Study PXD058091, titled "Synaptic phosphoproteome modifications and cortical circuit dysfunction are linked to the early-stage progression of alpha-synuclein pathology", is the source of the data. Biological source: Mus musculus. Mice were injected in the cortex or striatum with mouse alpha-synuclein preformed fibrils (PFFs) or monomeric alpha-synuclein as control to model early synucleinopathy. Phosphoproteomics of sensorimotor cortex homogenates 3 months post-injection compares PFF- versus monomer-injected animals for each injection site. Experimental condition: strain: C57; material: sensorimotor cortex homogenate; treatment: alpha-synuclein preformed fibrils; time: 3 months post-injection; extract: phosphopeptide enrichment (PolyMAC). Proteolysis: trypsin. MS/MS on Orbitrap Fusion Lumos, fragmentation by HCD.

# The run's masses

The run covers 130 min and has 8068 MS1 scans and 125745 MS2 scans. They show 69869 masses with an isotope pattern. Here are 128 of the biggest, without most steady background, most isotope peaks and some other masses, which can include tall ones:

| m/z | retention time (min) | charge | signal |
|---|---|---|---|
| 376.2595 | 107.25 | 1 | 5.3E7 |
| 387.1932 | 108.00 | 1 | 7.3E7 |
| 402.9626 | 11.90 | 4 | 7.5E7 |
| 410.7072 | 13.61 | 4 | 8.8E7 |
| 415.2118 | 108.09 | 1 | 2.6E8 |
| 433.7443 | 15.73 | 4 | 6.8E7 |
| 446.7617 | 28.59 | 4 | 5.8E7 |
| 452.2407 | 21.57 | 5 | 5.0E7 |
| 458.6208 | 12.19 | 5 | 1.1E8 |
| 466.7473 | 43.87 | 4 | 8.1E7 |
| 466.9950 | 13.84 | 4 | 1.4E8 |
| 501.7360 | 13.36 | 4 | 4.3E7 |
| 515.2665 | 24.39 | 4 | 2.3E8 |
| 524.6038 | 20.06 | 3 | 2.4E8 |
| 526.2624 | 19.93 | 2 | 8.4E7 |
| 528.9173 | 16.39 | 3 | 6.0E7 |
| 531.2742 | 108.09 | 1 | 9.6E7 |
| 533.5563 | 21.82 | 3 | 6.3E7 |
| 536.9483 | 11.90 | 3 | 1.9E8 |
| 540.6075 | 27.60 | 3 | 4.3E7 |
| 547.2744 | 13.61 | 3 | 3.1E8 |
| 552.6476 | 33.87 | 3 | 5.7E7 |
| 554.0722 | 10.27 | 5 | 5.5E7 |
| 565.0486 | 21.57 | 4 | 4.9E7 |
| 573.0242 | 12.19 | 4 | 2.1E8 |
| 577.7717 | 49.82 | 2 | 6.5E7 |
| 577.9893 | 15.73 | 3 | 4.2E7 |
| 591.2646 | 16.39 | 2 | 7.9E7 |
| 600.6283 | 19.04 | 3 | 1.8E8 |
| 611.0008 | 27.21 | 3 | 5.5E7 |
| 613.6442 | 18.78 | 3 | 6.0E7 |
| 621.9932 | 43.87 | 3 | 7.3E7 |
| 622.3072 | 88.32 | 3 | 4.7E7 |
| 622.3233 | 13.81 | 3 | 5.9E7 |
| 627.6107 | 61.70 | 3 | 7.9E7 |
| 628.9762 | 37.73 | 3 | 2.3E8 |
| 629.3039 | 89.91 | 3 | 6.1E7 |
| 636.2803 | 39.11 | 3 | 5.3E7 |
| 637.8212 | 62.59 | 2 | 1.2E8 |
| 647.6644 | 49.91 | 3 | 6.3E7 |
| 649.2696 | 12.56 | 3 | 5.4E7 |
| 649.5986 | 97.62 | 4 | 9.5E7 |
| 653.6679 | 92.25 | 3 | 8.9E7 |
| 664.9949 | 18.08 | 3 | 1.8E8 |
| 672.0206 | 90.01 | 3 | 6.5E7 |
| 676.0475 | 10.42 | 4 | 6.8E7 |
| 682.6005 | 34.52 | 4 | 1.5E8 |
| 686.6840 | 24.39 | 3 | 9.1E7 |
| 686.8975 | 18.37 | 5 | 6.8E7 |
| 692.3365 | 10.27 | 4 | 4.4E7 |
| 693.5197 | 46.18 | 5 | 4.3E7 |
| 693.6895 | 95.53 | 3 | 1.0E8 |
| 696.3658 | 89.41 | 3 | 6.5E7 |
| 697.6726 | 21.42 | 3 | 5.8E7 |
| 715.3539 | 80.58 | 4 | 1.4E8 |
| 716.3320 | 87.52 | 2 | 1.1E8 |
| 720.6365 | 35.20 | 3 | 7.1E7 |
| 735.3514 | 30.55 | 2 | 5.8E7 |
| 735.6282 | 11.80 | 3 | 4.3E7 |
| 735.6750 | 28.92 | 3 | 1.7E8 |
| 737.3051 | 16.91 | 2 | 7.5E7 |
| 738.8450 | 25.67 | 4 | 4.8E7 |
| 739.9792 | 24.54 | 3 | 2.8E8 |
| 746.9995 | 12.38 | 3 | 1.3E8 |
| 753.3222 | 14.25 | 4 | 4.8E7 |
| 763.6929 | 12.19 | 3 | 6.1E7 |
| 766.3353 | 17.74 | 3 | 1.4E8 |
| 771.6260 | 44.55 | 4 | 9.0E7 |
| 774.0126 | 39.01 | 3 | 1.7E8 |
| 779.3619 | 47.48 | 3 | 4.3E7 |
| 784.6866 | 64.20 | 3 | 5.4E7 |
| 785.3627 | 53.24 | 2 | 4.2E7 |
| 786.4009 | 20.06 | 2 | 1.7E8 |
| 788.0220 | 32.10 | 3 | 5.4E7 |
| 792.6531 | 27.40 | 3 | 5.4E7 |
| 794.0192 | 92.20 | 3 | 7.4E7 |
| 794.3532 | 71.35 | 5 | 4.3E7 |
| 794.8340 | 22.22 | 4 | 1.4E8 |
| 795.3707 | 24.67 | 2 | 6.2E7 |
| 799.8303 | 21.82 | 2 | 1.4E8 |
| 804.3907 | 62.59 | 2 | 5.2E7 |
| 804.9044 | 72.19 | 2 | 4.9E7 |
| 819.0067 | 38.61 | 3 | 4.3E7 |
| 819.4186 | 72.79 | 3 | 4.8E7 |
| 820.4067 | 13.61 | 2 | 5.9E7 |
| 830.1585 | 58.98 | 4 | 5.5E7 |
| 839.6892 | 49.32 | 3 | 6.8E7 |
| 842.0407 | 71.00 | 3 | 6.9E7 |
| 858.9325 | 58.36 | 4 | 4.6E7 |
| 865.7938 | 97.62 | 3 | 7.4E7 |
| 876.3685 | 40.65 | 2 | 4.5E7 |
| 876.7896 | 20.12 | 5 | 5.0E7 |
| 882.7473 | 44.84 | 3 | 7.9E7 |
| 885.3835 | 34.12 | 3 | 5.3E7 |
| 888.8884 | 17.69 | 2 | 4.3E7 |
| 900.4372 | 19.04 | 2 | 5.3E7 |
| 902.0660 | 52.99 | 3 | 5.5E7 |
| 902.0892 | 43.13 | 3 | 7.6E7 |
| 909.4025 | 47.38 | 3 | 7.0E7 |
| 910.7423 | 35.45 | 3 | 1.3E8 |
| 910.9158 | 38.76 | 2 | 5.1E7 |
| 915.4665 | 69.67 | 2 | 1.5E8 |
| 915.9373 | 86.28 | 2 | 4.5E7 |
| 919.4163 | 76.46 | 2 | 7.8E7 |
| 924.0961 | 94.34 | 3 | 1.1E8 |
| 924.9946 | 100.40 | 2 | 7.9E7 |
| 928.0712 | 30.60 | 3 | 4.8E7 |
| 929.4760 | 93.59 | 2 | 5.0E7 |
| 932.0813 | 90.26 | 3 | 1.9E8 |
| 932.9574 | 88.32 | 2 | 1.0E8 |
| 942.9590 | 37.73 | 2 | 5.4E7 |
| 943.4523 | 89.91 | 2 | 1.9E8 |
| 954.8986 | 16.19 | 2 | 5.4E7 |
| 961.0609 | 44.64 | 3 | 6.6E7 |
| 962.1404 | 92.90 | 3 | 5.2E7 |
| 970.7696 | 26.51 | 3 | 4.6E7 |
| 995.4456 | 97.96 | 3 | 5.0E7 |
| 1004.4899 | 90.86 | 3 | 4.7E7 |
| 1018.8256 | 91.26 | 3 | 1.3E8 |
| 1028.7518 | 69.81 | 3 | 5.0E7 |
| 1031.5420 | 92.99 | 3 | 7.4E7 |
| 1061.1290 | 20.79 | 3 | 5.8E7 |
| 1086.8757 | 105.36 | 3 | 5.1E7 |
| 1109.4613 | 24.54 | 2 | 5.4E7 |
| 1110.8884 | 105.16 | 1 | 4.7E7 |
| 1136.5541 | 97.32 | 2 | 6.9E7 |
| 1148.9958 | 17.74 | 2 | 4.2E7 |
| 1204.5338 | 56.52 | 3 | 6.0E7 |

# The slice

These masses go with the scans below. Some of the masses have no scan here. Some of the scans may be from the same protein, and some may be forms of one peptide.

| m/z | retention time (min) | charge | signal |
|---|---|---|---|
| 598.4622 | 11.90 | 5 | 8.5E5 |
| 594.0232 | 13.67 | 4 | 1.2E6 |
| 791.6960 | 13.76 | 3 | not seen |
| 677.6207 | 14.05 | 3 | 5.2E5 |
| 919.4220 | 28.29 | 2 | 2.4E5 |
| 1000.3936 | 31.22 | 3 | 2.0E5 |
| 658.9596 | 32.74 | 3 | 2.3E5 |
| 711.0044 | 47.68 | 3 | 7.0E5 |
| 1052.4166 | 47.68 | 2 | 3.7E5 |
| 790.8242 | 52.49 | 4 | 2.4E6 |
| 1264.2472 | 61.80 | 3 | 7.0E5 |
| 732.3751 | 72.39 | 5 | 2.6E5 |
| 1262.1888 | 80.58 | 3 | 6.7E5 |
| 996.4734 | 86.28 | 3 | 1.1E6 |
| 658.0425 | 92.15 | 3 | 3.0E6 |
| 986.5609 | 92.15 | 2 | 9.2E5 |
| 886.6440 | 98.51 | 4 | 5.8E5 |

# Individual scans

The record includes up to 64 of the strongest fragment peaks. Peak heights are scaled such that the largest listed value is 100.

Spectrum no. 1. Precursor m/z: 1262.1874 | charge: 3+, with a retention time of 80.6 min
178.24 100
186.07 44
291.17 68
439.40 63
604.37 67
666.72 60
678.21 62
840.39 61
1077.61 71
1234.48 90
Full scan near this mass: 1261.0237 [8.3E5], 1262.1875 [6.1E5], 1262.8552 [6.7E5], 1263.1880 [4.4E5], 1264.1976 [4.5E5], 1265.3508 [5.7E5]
Top candidate: SADEC[Carbamidomethyl]DGGST[Phospho]PRPPEDS[Phospho]LSGDSDVDTASTISLLSGK picked at isotope +1
Confidence: speculative, 5%
Next best: SADEC[Carbamidomethyl]DGGST[Phospho]PRPPEDSLS[Phospho]GDSDVDTASTISLLSGK picked at isotope +1 (speculative, 5%); SADEC[Carbamidomethyl]DGGST[Phospho]PRPPEDSLSGDS[Phospho]DVDTASTISLLSGK picked at isotope +1 (speculative, 5%); SADEC[Carbamidomethyl]DGGS[Phospho]T[Phospho]PRPPEDSLSGDSDVDTASTISLLSGK picked at isotope +1 (speculative, 5%); something else (fair, 80%)
From: Centrosomal protein of 170 kDa protein B (Cep170b, Q80U49), if the peptide is right
Interpreted peaks under the best match: 291.17 -> y3; 604.37 -> y6; 678.21 -> b6; 1077.61 -> y11

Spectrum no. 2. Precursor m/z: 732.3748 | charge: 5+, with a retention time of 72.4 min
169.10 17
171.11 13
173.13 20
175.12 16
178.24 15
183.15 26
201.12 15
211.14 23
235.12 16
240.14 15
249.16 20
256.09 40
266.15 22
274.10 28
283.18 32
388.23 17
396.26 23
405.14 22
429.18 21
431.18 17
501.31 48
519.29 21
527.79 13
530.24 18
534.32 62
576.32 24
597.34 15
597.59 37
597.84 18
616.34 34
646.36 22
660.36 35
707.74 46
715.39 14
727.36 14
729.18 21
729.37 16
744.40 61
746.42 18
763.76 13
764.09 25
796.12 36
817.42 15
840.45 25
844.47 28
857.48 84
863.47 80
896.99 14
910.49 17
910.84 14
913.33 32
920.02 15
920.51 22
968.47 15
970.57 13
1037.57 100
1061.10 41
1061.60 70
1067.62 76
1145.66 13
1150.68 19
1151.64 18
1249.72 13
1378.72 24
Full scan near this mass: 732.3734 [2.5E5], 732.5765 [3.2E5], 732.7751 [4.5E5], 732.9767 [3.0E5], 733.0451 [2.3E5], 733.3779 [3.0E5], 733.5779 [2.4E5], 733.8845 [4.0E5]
Top candidate: QES[Phospho]FTKEPTSGPPAPGKLPHISSHPLLQDLAAAR
Confidence: tentative, 45%
Next best: QESFT[Phospho]KEPTSGPPAPGKLPHISSHPLLQDLAAAR (speculative, 25%); QESFTKEPTS[Phospho]GPPAPGKLPHISSHPLLQDLAAAR (speculative, 10%); QESFTKEPT[Phospho]SGPPAPGKLPHISSHPLLQDLAAAR (speculative, 5%)
From: Centrosomal protein of 170 kDa protein B (Cep170b, Q80U49)
Interpreted peaks under the best match: 169.10 -> int(PA); 173.13 -> int(IS-CO); 175.12 -> y1; 183.15 -> int(LP-CO); 201.12 -> int(IS); 211.14 -> int(LP); 235.12 -> int(PH); 266.15 -> int(PPA); 283.18 -> int(PGK); 388.23 -> y4; 396.26 -> int(PGKL); 501.31 -> y5; 534.32 -> y10++; 616.34 -> y6; 646.36 -> y12++; 707.74 -> y20+++; 744.40 -> y7; 746.42 -> y14++; 763.76 -> y22+++; 764.09 -> y22+++ M+1; 796.12 -> y23+++; 840.45 -> y8-NH3; 857.48 -> y8; 863.47 -> y16++; 913.33 -> b7-NH3; 920.02 -> y17++; 970.57 -> y9; 1061.10 -> y20++; 1061.60 -> y20++ M+1; 1067.62 -> y10
Apparently also in the isolation window: DSAMIDDTVVIPSHQVSALAK (3+), giving 274.10 -> b3; 405.14 -> b4; 1037.57 -> y10; 1249.72 -> y12

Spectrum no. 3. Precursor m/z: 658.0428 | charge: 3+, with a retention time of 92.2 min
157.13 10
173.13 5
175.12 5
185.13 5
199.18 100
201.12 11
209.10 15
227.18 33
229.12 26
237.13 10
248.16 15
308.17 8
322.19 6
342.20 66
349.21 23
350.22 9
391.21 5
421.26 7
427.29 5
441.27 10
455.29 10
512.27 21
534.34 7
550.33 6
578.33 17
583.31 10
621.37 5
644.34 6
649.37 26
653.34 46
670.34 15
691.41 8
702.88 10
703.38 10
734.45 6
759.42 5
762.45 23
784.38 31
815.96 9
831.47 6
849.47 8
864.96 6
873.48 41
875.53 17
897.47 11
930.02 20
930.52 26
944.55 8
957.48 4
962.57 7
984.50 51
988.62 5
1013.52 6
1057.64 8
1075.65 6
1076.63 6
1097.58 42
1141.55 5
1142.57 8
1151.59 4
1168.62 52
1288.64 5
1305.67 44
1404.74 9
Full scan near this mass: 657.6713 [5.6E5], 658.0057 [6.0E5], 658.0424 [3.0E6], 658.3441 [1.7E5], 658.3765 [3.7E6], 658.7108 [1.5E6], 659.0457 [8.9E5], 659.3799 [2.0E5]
Top candidate: ILDLLVHAISINSAYTTK
Confidence: firm, 99%
From: Calcium-transporting ATPase (Atp2b3, Q0VF55)
Interpreted peaks: 157.13 -> int(AI-CO); 173.13 -> int(IS-CO); 185.13 -> int(AI); 199.18 -> a2; 201.12 -> int(IS); 209.10 -> int(HA); 227.18 -> b2; 229.12 -> int(LD); 237.13 -> int(VH); 248.16 -> y2; 308.17 -> int(VHA); 322.19 -> int(HAI); 342.20 -> b3; 349.21 -> y3; 350.22 -> int(LVH); 421.26 -> int(LVHA); 427.29 -> a4; 441.27 -> int(DLLV); 455.29 -> b4; 512.27 -> y4; 583.31 -> y5; 644.34 -> y12-H2O++; 653.34 -> y12++; 670.34 -> y6; 702.88 -> y13++; 703.38 -> y13++ M+1; 759.42 -> y14++; 784.38 -> y7; 815.96 -> y15++; 864.96 -> y16-NH3++; 873.48 -> y16++; 875.53 -> b8; 897.47 -> y8; 930.02 -> y17++; 930.52 -> y17++ M+1; 984.50 -> y9; 988.62 -> b9; 1057.64 -> b10-H2O; 1075.65 -> b10; 1097.58 -> y10; 1151.59 -> y11-NH3; 1168.62 -> y11; 1288.64 -> y12-NH3; 1305.67 -> y12; 1404.74 -> y13

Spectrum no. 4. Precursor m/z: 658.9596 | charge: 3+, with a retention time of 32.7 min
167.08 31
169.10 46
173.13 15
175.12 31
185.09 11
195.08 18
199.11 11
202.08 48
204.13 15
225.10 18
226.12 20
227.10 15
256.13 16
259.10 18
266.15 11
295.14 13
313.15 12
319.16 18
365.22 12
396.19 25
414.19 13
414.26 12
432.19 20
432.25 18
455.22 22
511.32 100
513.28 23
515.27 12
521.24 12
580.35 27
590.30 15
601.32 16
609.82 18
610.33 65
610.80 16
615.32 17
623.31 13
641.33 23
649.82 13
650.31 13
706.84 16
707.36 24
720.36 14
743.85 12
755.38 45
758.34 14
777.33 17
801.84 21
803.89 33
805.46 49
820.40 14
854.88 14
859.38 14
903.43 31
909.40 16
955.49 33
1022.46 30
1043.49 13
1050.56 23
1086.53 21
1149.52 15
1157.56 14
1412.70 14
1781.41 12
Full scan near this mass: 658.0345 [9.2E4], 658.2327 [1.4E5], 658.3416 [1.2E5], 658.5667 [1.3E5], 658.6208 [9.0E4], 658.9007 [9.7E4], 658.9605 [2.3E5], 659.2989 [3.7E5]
Top candidate: SNPS[Phospho]PPSAAMGSAVQHSAAK
Confidence: good, 85%
Next best: S[Phospho]NPSPPSAAMGSAVQHSAAK (speculative, 5%)
From: Nuclear pore complex protein Nup214 (Nup214, Q80U93)
Interpreted peaks under the best match: 202.08 -> b2; 513.28 -> y5; 641.33 -> y6; 649.82 -> y14-NH3++; 706.84 -> y15++; 755.38 -> y16++; 955.49 -> y10; 1086.53 -> y11; 1157.56 -> y12; 1412.70 -> y15

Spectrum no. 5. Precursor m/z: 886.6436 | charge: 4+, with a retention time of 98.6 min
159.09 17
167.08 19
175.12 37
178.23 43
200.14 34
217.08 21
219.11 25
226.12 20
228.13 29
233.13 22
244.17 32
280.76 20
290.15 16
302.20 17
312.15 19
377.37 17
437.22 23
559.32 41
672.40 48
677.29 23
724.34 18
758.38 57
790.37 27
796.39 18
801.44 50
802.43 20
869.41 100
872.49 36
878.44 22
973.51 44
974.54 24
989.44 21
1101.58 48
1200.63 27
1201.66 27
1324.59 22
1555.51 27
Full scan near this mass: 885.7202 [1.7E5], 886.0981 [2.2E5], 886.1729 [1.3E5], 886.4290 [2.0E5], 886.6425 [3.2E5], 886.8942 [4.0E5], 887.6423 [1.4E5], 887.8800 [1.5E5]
Top candidate: S[Phospho]QGPRDTDDDEEEPDPYGFIVQTAEIAEIAR
Confidence: fair, 65%
Next best: SQGPRDT[Phospho]DDDEEEPDPYGFIVQTAEIAEIAR (speculative, 15%); SQGPRDTDDDEEEPDPY[Phospho]GFIVQTAEIAEIAR (speculative, 5%)
From: Centrosomal protein of 170 kDa protein B (Cep170b, Q80U49)
Interpreted peaks under the best match: 175.12 -> y1; 312.15 -> b6-H3PO4++; 559.32 -> y5; 672.40 -> y6; 677.29 -> int(PDPYGF); 724.34 -> b7-H3PO4; 801.44 -> y7; 872.49 -> y8; 973.51 -> y9; 1101.58 -> y10

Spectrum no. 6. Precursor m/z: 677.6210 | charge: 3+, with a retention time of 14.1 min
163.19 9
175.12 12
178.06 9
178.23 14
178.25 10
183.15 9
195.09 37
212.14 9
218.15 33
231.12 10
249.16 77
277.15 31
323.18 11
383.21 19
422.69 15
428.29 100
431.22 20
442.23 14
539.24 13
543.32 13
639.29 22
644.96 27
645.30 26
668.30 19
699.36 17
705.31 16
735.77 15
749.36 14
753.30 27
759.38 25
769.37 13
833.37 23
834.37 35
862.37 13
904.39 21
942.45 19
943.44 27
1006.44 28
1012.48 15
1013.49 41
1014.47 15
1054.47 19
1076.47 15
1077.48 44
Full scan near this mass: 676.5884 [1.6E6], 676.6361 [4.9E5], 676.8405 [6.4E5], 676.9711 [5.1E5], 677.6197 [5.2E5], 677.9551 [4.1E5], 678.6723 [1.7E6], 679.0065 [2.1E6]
Top candidate: GHKHEDGTQS[Phospho]DSEDPLAK
Confidence: tentative, 60%
Next best: GHKHEDGT[Phospho]QSDSEDPLAK (speculative, 15%); GHKHEDGTQSDS[Phospho]EDPLAK (speculative, 15%)
From: Centrosomal protein of 170 kDa protein B (Cep170b, Q80U49)
Interpreted peaks under the best match: 195.09 -> b2; 218.15 -> y2; 323.18 -> b3; 422.69 -> b8-H2O++; 428.29 -> y4; 442.23 -> b4-H2O; 543.32 -> y5; 644.96 -> p-H3PO4+++; 735.77 -> b13-H2O++; 753.30 -> b14-H3PO4++; 759.38 -> y7; 862.37 -> b8; 943.44 -> y9-H3PO4

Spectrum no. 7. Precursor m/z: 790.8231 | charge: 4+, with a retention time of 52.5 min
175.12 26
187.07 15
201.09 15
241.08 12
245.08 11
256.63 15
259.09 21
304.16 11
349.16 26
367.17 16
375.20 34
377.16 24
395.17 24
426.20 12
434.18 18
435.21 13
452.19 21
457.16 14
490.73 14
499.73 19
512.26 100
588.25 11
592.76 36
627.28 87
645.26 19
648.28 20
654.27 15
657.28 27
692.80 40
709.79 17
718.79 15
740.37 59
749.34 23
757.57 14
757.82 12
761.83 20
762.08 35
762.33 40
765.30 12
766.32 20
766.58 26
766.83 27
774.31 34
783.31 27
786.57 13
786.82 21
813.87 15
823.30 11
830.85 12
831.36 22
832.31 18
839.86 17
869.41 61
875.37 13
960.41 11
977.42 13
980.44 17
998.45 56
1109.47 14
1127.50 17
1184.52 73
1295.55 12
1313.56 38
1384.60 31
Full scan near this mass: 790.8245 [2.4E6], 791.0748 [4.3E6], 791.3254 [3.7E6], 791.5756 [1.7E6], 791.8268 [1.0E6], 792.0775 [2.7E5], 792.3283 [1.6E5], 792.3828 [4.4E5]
Top candidate: EAGHGPGKDEMT[Phospho]DEELAEGEEEIDHAER
Confidence: firm, 99%
From: Calcium-transporting ATPase (Atp2b3, Q0VF55)
Interpreted peaks: 175.12 -> y1; 187.07 -> int(EG); 201.09 -> b2; 241.08 -> int(EE-H2O); 245.08 -> int(DE); 256.63 -> y4++; 259.09 -> int(EE); 304.16 -> y2; 349.16 -> int(GHGP); 367.17 -> a4; 375.20 -> y3; 377.16 -> b4-H2O; 395.17 -> b4; 426.20 -> y7-H2O++; 434.18 -> b5-H2O; 435.21 -> y7++; 452.19 -> b5; 490.73 -> y8-H2O++; 499.73 -> y8++; 512.26 -> y4; 588.25 -> b7-H2O; 592.76 -> y10++; 627.28 -> y5; 648.28 -> y11-H2O++; 654.27 -> b13-H3PO4++; 657.28 -> y11++; 692.80 -> y12++; 718.79 -> b14-H3PO4++; 740.37 -> y6; 749.34 -> y13++; 766.32 -> p-H3PO4++++; 766.58 -> p-H3PO4++++ M+1; 766.83 -> p-H3PO4++++ M+2; 783.31 -> b15-H3PO4++; 786.57 -> p-NH3++++; 786.82 -> p-NH3++++ M+1; 813.87 -> y14++; 823.30 -> b15-H2O++; 832.31 -> b15++; 839.86 -> b16-H3PO4++; 869.41 -> y7; 875.37 -> b17-H3PO4++; 960.41 -> b10-H2O; 977.42 -> y17-H3PO4++; 980.44 -> y8-H2O; 998.45 -> y8; 1109.47 -> b11; 1127.50 -> y9; 1184.52 -> y10; 1295.55 -> y11-H2O; 1313.56 -> y11; 1384.60 -> y12

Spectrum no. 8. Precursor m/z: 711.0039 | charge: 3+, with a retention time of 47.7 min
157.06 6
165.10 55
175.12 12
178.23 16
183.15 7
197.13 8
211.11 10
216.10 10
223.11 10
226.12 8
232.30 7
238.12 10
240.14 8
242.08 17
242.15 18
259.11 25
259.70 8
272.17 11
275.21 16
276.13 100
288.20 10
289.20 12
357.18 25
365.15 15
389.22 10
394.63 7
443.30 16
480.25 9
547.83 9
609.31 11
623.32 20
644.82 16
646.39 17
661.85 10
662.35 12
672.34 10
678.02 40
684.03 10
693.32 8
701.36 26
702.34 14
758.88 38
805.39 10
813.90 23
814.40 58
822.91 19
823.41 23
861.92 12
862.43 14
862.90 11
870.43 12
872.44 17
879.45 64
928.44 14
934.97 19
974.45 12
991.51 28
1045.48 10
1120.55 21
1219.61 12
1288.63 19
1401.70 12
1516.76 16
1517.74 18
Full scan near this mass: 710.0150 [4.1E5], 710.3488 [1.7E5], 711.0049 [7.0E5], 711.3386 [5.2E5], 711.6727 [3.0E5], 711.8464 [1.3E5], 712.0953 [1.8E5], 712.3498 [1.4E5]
Top candidate: FQIQDIS[Phospho]VETEDNKEKK
Confidence: firm, 99%
From: Spectrin beta chain, non-erythrocytic 1 (Sptbn1, Q62261)
Interpreted peaks: 242.15 -> int(QI); 259.11 -> b2-NH3; 275.21 -> y2; 276.13 -> b2; 357.18 -> int(IQD); 389.22 -> b3; 644.82 -> y11-H3PO4++; 646.39 -> y5; 701.36 -> y12-H3PO4++; 758.88 -> y13-H3PO4++; 822.91 -> y14-H3PO4++; 823.41 -> y14-H3PO4++ M+1; 879.45 -> y15-H3PO4++; 928.44 -> y15++; 991.51 -> y8; 1120.55 -> y9; 1219.61 -> y10; 1288.63 -> y11-H3PO4; 1516.76 -> y13-H3PO4

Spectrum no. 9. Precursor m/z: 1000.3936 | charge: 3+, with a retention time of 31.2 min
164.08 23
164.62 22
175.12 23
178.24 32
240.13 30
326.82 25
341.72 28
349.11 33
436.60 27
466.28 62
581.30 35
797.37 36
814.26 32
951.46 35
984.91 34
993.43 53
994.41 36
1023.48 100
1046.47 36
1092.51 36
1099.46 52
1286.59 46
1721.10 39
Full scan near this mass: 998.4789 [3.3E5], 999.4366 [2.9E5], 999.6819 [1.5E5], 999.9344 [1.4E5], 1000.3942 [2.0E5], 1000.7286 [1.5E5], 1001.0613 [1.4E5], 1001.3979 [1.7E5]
Top candidate: GLNGC[Carbamidomethyl]DSPDPDADDSVGHS[Phospho]PESEDKYR
Confidence: good, 90%
From: Myocyte-specific enhancer factor 2C (Mef2c, Q8CFN5)
Interpreted peaks: 175.12 -> y1; 466.28 -> y3; 581.30 -> y4; 797.37 -> y6; 993.43 -> y18-H3PO4++; 1023.48 -> y8; 1092.51 -> y9-H3PO4; 1099.46 -> y20-H3PO4++; 1286.59 -> y11-H3PO4

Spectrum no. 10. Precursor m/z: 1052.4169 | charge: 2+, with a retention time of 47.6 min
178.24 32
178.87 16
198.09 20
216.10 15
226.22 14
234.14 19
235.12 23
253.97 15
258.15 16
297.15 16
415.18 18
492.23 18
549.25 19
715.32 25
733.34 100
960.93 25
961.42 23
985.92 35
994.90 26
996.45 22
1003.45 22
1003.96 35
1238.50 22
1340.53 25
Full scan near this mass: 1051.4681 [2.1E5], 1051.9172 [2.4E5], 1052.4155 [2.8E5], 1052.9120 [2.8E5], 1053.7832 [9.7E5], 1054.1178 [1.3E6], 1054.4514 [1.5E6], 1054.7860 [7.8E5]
Top candidate: QSSFPHC[Carbamidomethyl]S[Phospho]DLMPSGSEEK picked at isotope +1
Confidence: speculative, 35%
Next best: QS[Phospho]SFPHC[Carbamidomethyl]SDLMPSGSEEK picked at isotope +1 (speculative, 15%); QSS[Phospho]FPHC[Carbamidomethyl]SDLMPSGSEEK picked at isotope +1 (speculative, 10%); something else (tentative, 40%)
From: Potassium voltage-gated channel subfamily A member 4 (Kcna4, Q61423), if the peptide is right
Interpreted peaks under the best match: 198.09 -> b2-H2O; 216.10 -> b2; 258.15 -> y2-H2O; 492.23 -> y4; 549.25 -> y5; 715.32 -> y7-H2O; 733.34 -> y7

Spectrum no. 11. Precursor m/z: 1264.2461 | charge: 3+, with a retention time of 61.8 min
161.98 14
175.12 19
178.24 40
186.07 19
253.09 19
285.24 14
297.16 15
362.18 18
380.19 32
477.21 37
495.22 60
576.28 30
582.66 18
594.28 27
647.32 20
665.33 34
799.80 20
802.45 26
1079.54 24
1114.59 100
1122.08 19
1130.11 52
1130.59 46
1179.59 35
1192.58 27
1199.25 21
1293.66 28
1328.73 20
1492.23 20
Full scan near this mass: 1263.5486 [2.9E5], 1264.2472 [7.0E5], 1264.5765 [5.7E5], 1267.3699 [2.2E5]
Top candidate: EIHDVAGDGDSLGS[Phospho]PGPTRS[Phospho]PSLGNVPNTPASTISAR picked at isotope +1
Confidence: speculative, 30%
Next best: EIHDVAGDGDSLGS[Phospho]PGPTRSPS[Phospho]LGNVPNTPASTISAR picked at isotope +1 (speculative, 10%); EIHDVAGDGDS[Phospho]LGSPGPTRS[Phospho]PSLGNVPNTPASTISAR picked at isotope +1 (speculative, 10%); something else (tentative, 50%)
From: Centrosomal protein of 170 kDa protein B (Cep170b, Q80U49), if the peptide is right
Interpreted peaks under the best match: 175.12 -> y1; 253.09 -> int(HD); 362.18 -> b3-H2O; 380.19 -> b3; 477.21 -> b4-H2O; 495.22 -> b4; 576.28 -> b5-H2O; 594.28 -> b5; 647.32 -> b6-H2O; 665.33 -> b6; 802.45 -> y8; 1114.59 -> y11; 1130.11 -> y23-H3PO4++

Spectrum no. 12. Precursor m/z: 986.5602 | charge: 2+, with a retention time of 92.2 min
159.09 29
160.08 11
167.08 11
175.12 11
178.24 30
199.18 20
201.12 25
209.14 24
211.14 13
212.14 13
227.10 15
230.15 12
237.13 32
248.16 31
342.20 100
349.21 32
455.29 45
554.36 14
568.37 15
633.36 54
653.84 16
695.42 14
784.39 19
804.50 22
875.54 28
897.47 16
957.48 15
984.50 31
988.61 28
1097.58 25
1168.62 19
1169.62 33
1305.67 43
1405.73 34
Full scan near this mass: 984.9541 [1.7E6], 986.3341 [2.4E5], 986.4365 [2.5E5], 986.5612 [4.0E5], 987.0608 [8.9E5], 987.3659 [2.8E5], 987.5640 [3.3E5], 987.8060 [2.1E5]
Same neutral mass as scan 3, in a different charge state and at about the same time. Recurring here: that scan's y2, y3, y7, y8, y9, y10, y11 and y12.
Top candidate: ILDLLVHAISINSAYTTK
Confidence: firm, 99%
From: Calcium-transporting ATPase (Atp2b3, Q0VF55)
Interpreted peaks: 199.18 -> a2; 201.12 -> int(IS); 209.14 -> int(VH-CO); 230.15 -> y2-H2O; 237.13 -> int(VH); 248.16 -> y2; 342.20 -> b3; 349.21 -> y3; 455.29 -> b4; 568.37 -> b5; 784.39 -> y7; 804.50 -> b7; 875.54 -> b8; 897.47 -> y8; 984.50 -> y9; 988.61 -> b9; 1097.58 -> y10; 1168.62 -> y11; 1305.67 -> y12

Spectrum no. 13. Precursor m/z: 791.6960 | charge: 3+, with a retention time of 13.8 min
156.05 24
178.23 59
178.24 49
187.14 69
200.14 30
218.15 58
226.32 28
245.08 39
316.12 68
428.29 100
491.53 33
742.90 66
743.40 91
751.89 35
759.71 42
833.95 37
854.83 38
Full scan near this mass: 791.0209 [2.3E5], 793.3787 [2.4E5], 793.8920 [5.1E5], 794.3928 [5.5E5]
Top candidate: TLKGHKHEDGTQS[Phospho]DSEDPLAK
Confidence: speculative, 25%
Next best: TLKGHKHEDGTQSDS[Phospho]EDPLAK (speculative, 20%); T[Phospho]LKGHKHEDGTQSDSEDPLAK (speculative, 5%); TLKGHKHEDGT[Phospho]QSDSEDPLAK (speculative, 5%); something else (tentative, 45%)
From: Centrosomal protein of 170 kDa protein B (Cep170b, Q80U49), if the peptide is right
Interpreted peaks under the best match: 187.14 -> a2; 200.14 -> y2-H2O; 218.15 -> y2; 428.29 -> y4; 854.83 -> y15++

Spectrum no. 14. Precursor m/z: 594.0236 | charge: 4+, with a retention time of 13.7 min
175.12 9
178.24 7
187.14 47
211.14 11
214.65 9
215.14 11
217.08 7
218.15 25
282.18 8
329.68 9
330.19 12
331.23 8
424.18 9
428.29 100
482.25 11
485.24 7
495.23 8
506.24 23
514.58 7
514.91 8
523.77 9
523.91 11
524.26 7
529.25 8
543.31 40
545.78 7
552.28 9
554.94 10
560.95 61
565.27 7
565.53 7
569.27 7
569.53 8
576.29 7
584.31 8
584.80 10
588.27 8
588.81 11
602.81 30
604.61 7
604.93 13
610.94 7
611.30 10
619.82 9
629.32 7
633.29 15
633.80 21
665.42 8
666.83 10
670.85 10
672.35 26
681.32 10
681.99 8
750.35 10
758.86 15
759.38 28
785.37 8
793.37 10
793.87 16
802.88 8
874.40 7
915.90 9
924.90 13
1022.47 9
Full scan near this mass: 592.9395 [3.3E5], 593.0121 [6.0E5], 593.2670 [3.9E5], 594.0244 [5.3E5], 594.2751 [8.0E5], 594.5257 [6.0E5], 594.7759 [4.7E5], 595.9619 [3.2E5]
Top candidate: TLKGHKHEDGTQS[Phospho]DSEDPLAK
Confidence: firm, 98%
From: Centrosomal protein of 170 kDa protein B (Cep170b, Q80U49)
Interpreted peaks: 187.14 -> a2; 211.14 -> int(PL); 214.65 -> y4++; 215.14 -> b2; 217.08 -> int(SE); 218.15 -> y2; 282.18 -> int(PLA); 331.23 -> y3; 428.29 -> y4; 523.77 -> b9++; 543.31 -> y5; 552.28 -> b10++; 569.53 -> p-H3PO4++++; 602.81 -> b11++; 665.42 -> b6; 666.83 -> b12++; 672.35 -> y6; 758.86 -> b14-H3PO4++; 759.38 -> y7; 874.40 -> y8

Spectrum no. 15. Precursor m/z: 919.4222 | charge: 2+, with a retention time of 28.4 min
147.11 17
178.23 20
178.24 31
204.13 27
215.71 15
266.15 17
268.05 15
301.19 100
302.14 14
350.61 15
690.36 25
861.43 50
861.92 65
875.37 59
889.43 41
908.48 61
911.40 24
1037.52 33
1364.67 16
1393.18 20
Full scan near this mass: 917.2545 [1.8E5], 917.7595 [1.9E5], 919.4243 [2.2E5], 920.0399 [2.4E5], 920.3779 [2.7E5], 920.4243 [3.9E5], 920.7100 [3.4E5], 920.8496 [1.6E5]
Top candidate: QES[Phospho]FTKEPTSGPPAPGK
Confidence: tentative, 45%
Next best: QESFT[Phospho]KEPTSGPPAPGK (tentative, 40%)
From: Centrosomal protein of 170 kDa protein B (Cep170b, Q80U49)
Interpreted peaks under the best match: 147.11 -> y1; 204.13 -> y2; 266.15 -> int(PPA); 301.19 -> y3; 908.48 -> y10; 1037.52 -> y11

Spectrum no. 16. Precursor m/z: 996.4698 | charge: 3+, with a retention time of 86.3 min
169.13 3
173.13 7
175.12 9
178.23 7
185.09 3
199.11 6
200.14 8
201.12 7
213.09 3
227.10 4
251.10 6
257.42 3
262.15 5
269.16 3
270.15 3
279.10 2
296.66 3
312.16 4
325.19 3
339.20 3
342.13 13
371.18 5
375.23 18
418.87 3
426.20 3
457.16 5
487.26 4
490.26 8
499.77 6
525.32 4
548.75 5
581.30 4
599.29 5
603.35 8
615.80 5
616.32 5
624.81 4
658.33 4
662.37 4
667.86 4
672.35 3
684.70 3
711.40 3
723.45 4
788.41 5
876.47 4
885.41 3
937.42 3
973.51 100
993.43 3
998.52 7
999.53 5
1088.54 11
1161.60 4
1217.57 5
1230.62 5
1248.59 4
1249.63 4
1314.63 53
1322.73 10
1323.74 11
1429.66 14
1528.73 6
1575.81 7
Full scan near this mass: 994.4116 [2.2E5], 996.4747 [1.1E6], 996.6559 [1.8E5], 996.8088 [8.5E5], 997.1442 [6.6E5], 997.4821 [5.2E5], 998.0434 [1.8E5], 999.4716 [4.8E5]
Top candidate: KAS[Phospho]KGAGTSLDYSLVDPEDPC[Carbamidomethyl]ILDISR
Confidence: tentative, 60%
Next best: KASKGAGTS[Phospho]LDYSLVDPEDPC[Carbamidomethyl]ILDISR (speculative, 20%); KASKGAGT[Phospho]SLDYSLVDPEDPC[Carbamidomethyl]ILDISR (speculative, 10%)
From: Kelch domain-containing protein 7A (Klhdc7a, A2APT9)
Interpreted peaks under the best match: 173.13 -> int(SL-CO); 175.12 -> y1; 185.09 -> int(DP-CO); 199.11 -> int(PE-CO); 200.14 -> b2; 201.12 -> int(SL); 213.09 -> int(DP); 227.10 -> int(PE); 251.10 -> int(YS); 262.15 -> y2; 269.16 -> b3-H3PO4; 312.16 -> int(VDP); 342.13 -> int(DPE); 371.18 -> int(PC[Carbamidomethyl]I); 375.23 -> y3; 457.16 -> int(DPED); 487.26 -> y8++; 490.26 -> y4; 499.77 -> b11-H3PO4++; 525.32 -> b6-H3PO4; 548.75 -> b11++; 581.30 -> b12-H3PO4++; 603.35 -> y5; 624.81 -> b13-H3PO4++; 788.41 -> b16-H3PO4++; 876.47 -> y7; 973.51 -> y8; 998.52 -> b11-H3PO4; 1088.54 -> y9; 1217.57 -> y10; 1314.63 -> y11; 1429.66 -> y12; 1528.73 -> y13; 1575.81 -> b16-H3PO4

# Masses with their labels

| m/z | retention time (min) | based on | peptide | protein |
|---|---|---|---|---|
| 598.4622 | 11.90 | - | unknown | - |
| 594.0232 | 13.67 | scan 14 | TLKGHKHEDGTQS[Phospho]DSEDPLAK | Cep170b |
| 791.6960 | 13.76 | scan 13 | TLKGHKHEDGTQS[Phospho]DSEDPLAK (only a guess) | Cep170b, if the peptide is right |
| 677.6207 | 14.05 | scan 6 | GHKHEDGTQS[Phospho]DSEDPLAK (site uncertain) | Cep170b |
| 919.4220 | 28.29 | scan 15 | QES[Phospho]FTKEPTSGPPAPGK (site uncertain) | Cep170b |
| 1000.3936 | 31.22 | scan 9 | GLNGC[Carbamidomethyl]DSPDPDADDSVGHS[Phospho]PESEDKYR | Mef2c |
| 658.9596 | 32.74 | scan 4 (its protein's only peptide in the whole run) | SNPS[Phospho]PPSAAMGSAVQHSAAK (site uncertain) | Nup214 (rests on one peptide) |
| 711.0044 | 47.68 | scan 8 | FQIQDIS[Phospho]VETEDNKEKK | Sptbn1 |
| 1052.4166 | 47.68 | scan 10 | QSSFPHC[Carbamidomethyl]S[Phospho]DLMPSGSEEK picked at isotope +1 (only a guess) | Kcna4, if the peptide is right |
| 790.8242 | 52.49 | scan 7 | EAGHGPGKDEMT[Phospho]DEELAEGEEEIDHAER | Atp2b3 |
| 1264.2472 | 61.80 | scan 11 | EIHDVAGDGDSLGS[Phospho]PGPTRS[Phospho]PSLGNVPNTPASTISAR picked at isotope +1 (only a guess) | Cep170b, if the peptide is right |
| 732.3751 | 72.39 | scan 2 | QES[Phospho]FTKEPTSGPPAPGKLPHISSHPLLQDLAAAR (site uncertain) | Cep170b |
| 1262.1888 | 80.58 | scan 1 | SADEC[Carbamidomethyl]DGGST[Phospho]PRPPEDS[Phospho]LSGDSDVDTASTISLLSGK picked at isotope +1 (only a guess) | Cep170b, if the peptide is right |
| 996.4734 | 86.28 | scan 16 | KAS[Phospho]KGAGTSLDYSLVDPEDPC[Carbamidomethyl]ILDISR (site uncertain) | Klhdc7a |
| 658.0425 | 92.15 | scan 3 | ILDLLVHAISINSAYTTK | Atp2b3 |
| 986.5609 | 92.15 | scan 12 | ILDLLVHAISINSAYTTK | Atp2b3 |
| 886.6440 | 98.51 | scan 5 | S[Phospho]QGPRDTDDDEEEPDPYGFIVQTAEIAEIAR (site uncertain) | Cep170b |

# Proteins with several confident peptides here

- Scans 2, 5, 6, 14 and 15: 5 peptides of Centrosomal protein of 170 kDa protein B (Cep170b, Q80U49). These scans cover residues 348-368, 860-893 and 1283-1313 of its 1574 residues. Scans 1, 11 and 13 may belong here too.
- Scans 3, 7 and 12: 2 peptides of Calcium-transporting ATPase (Atp2b3, Q0VF55). These scans cover residues 508-525 and 1068-1095 of its 1220 residues.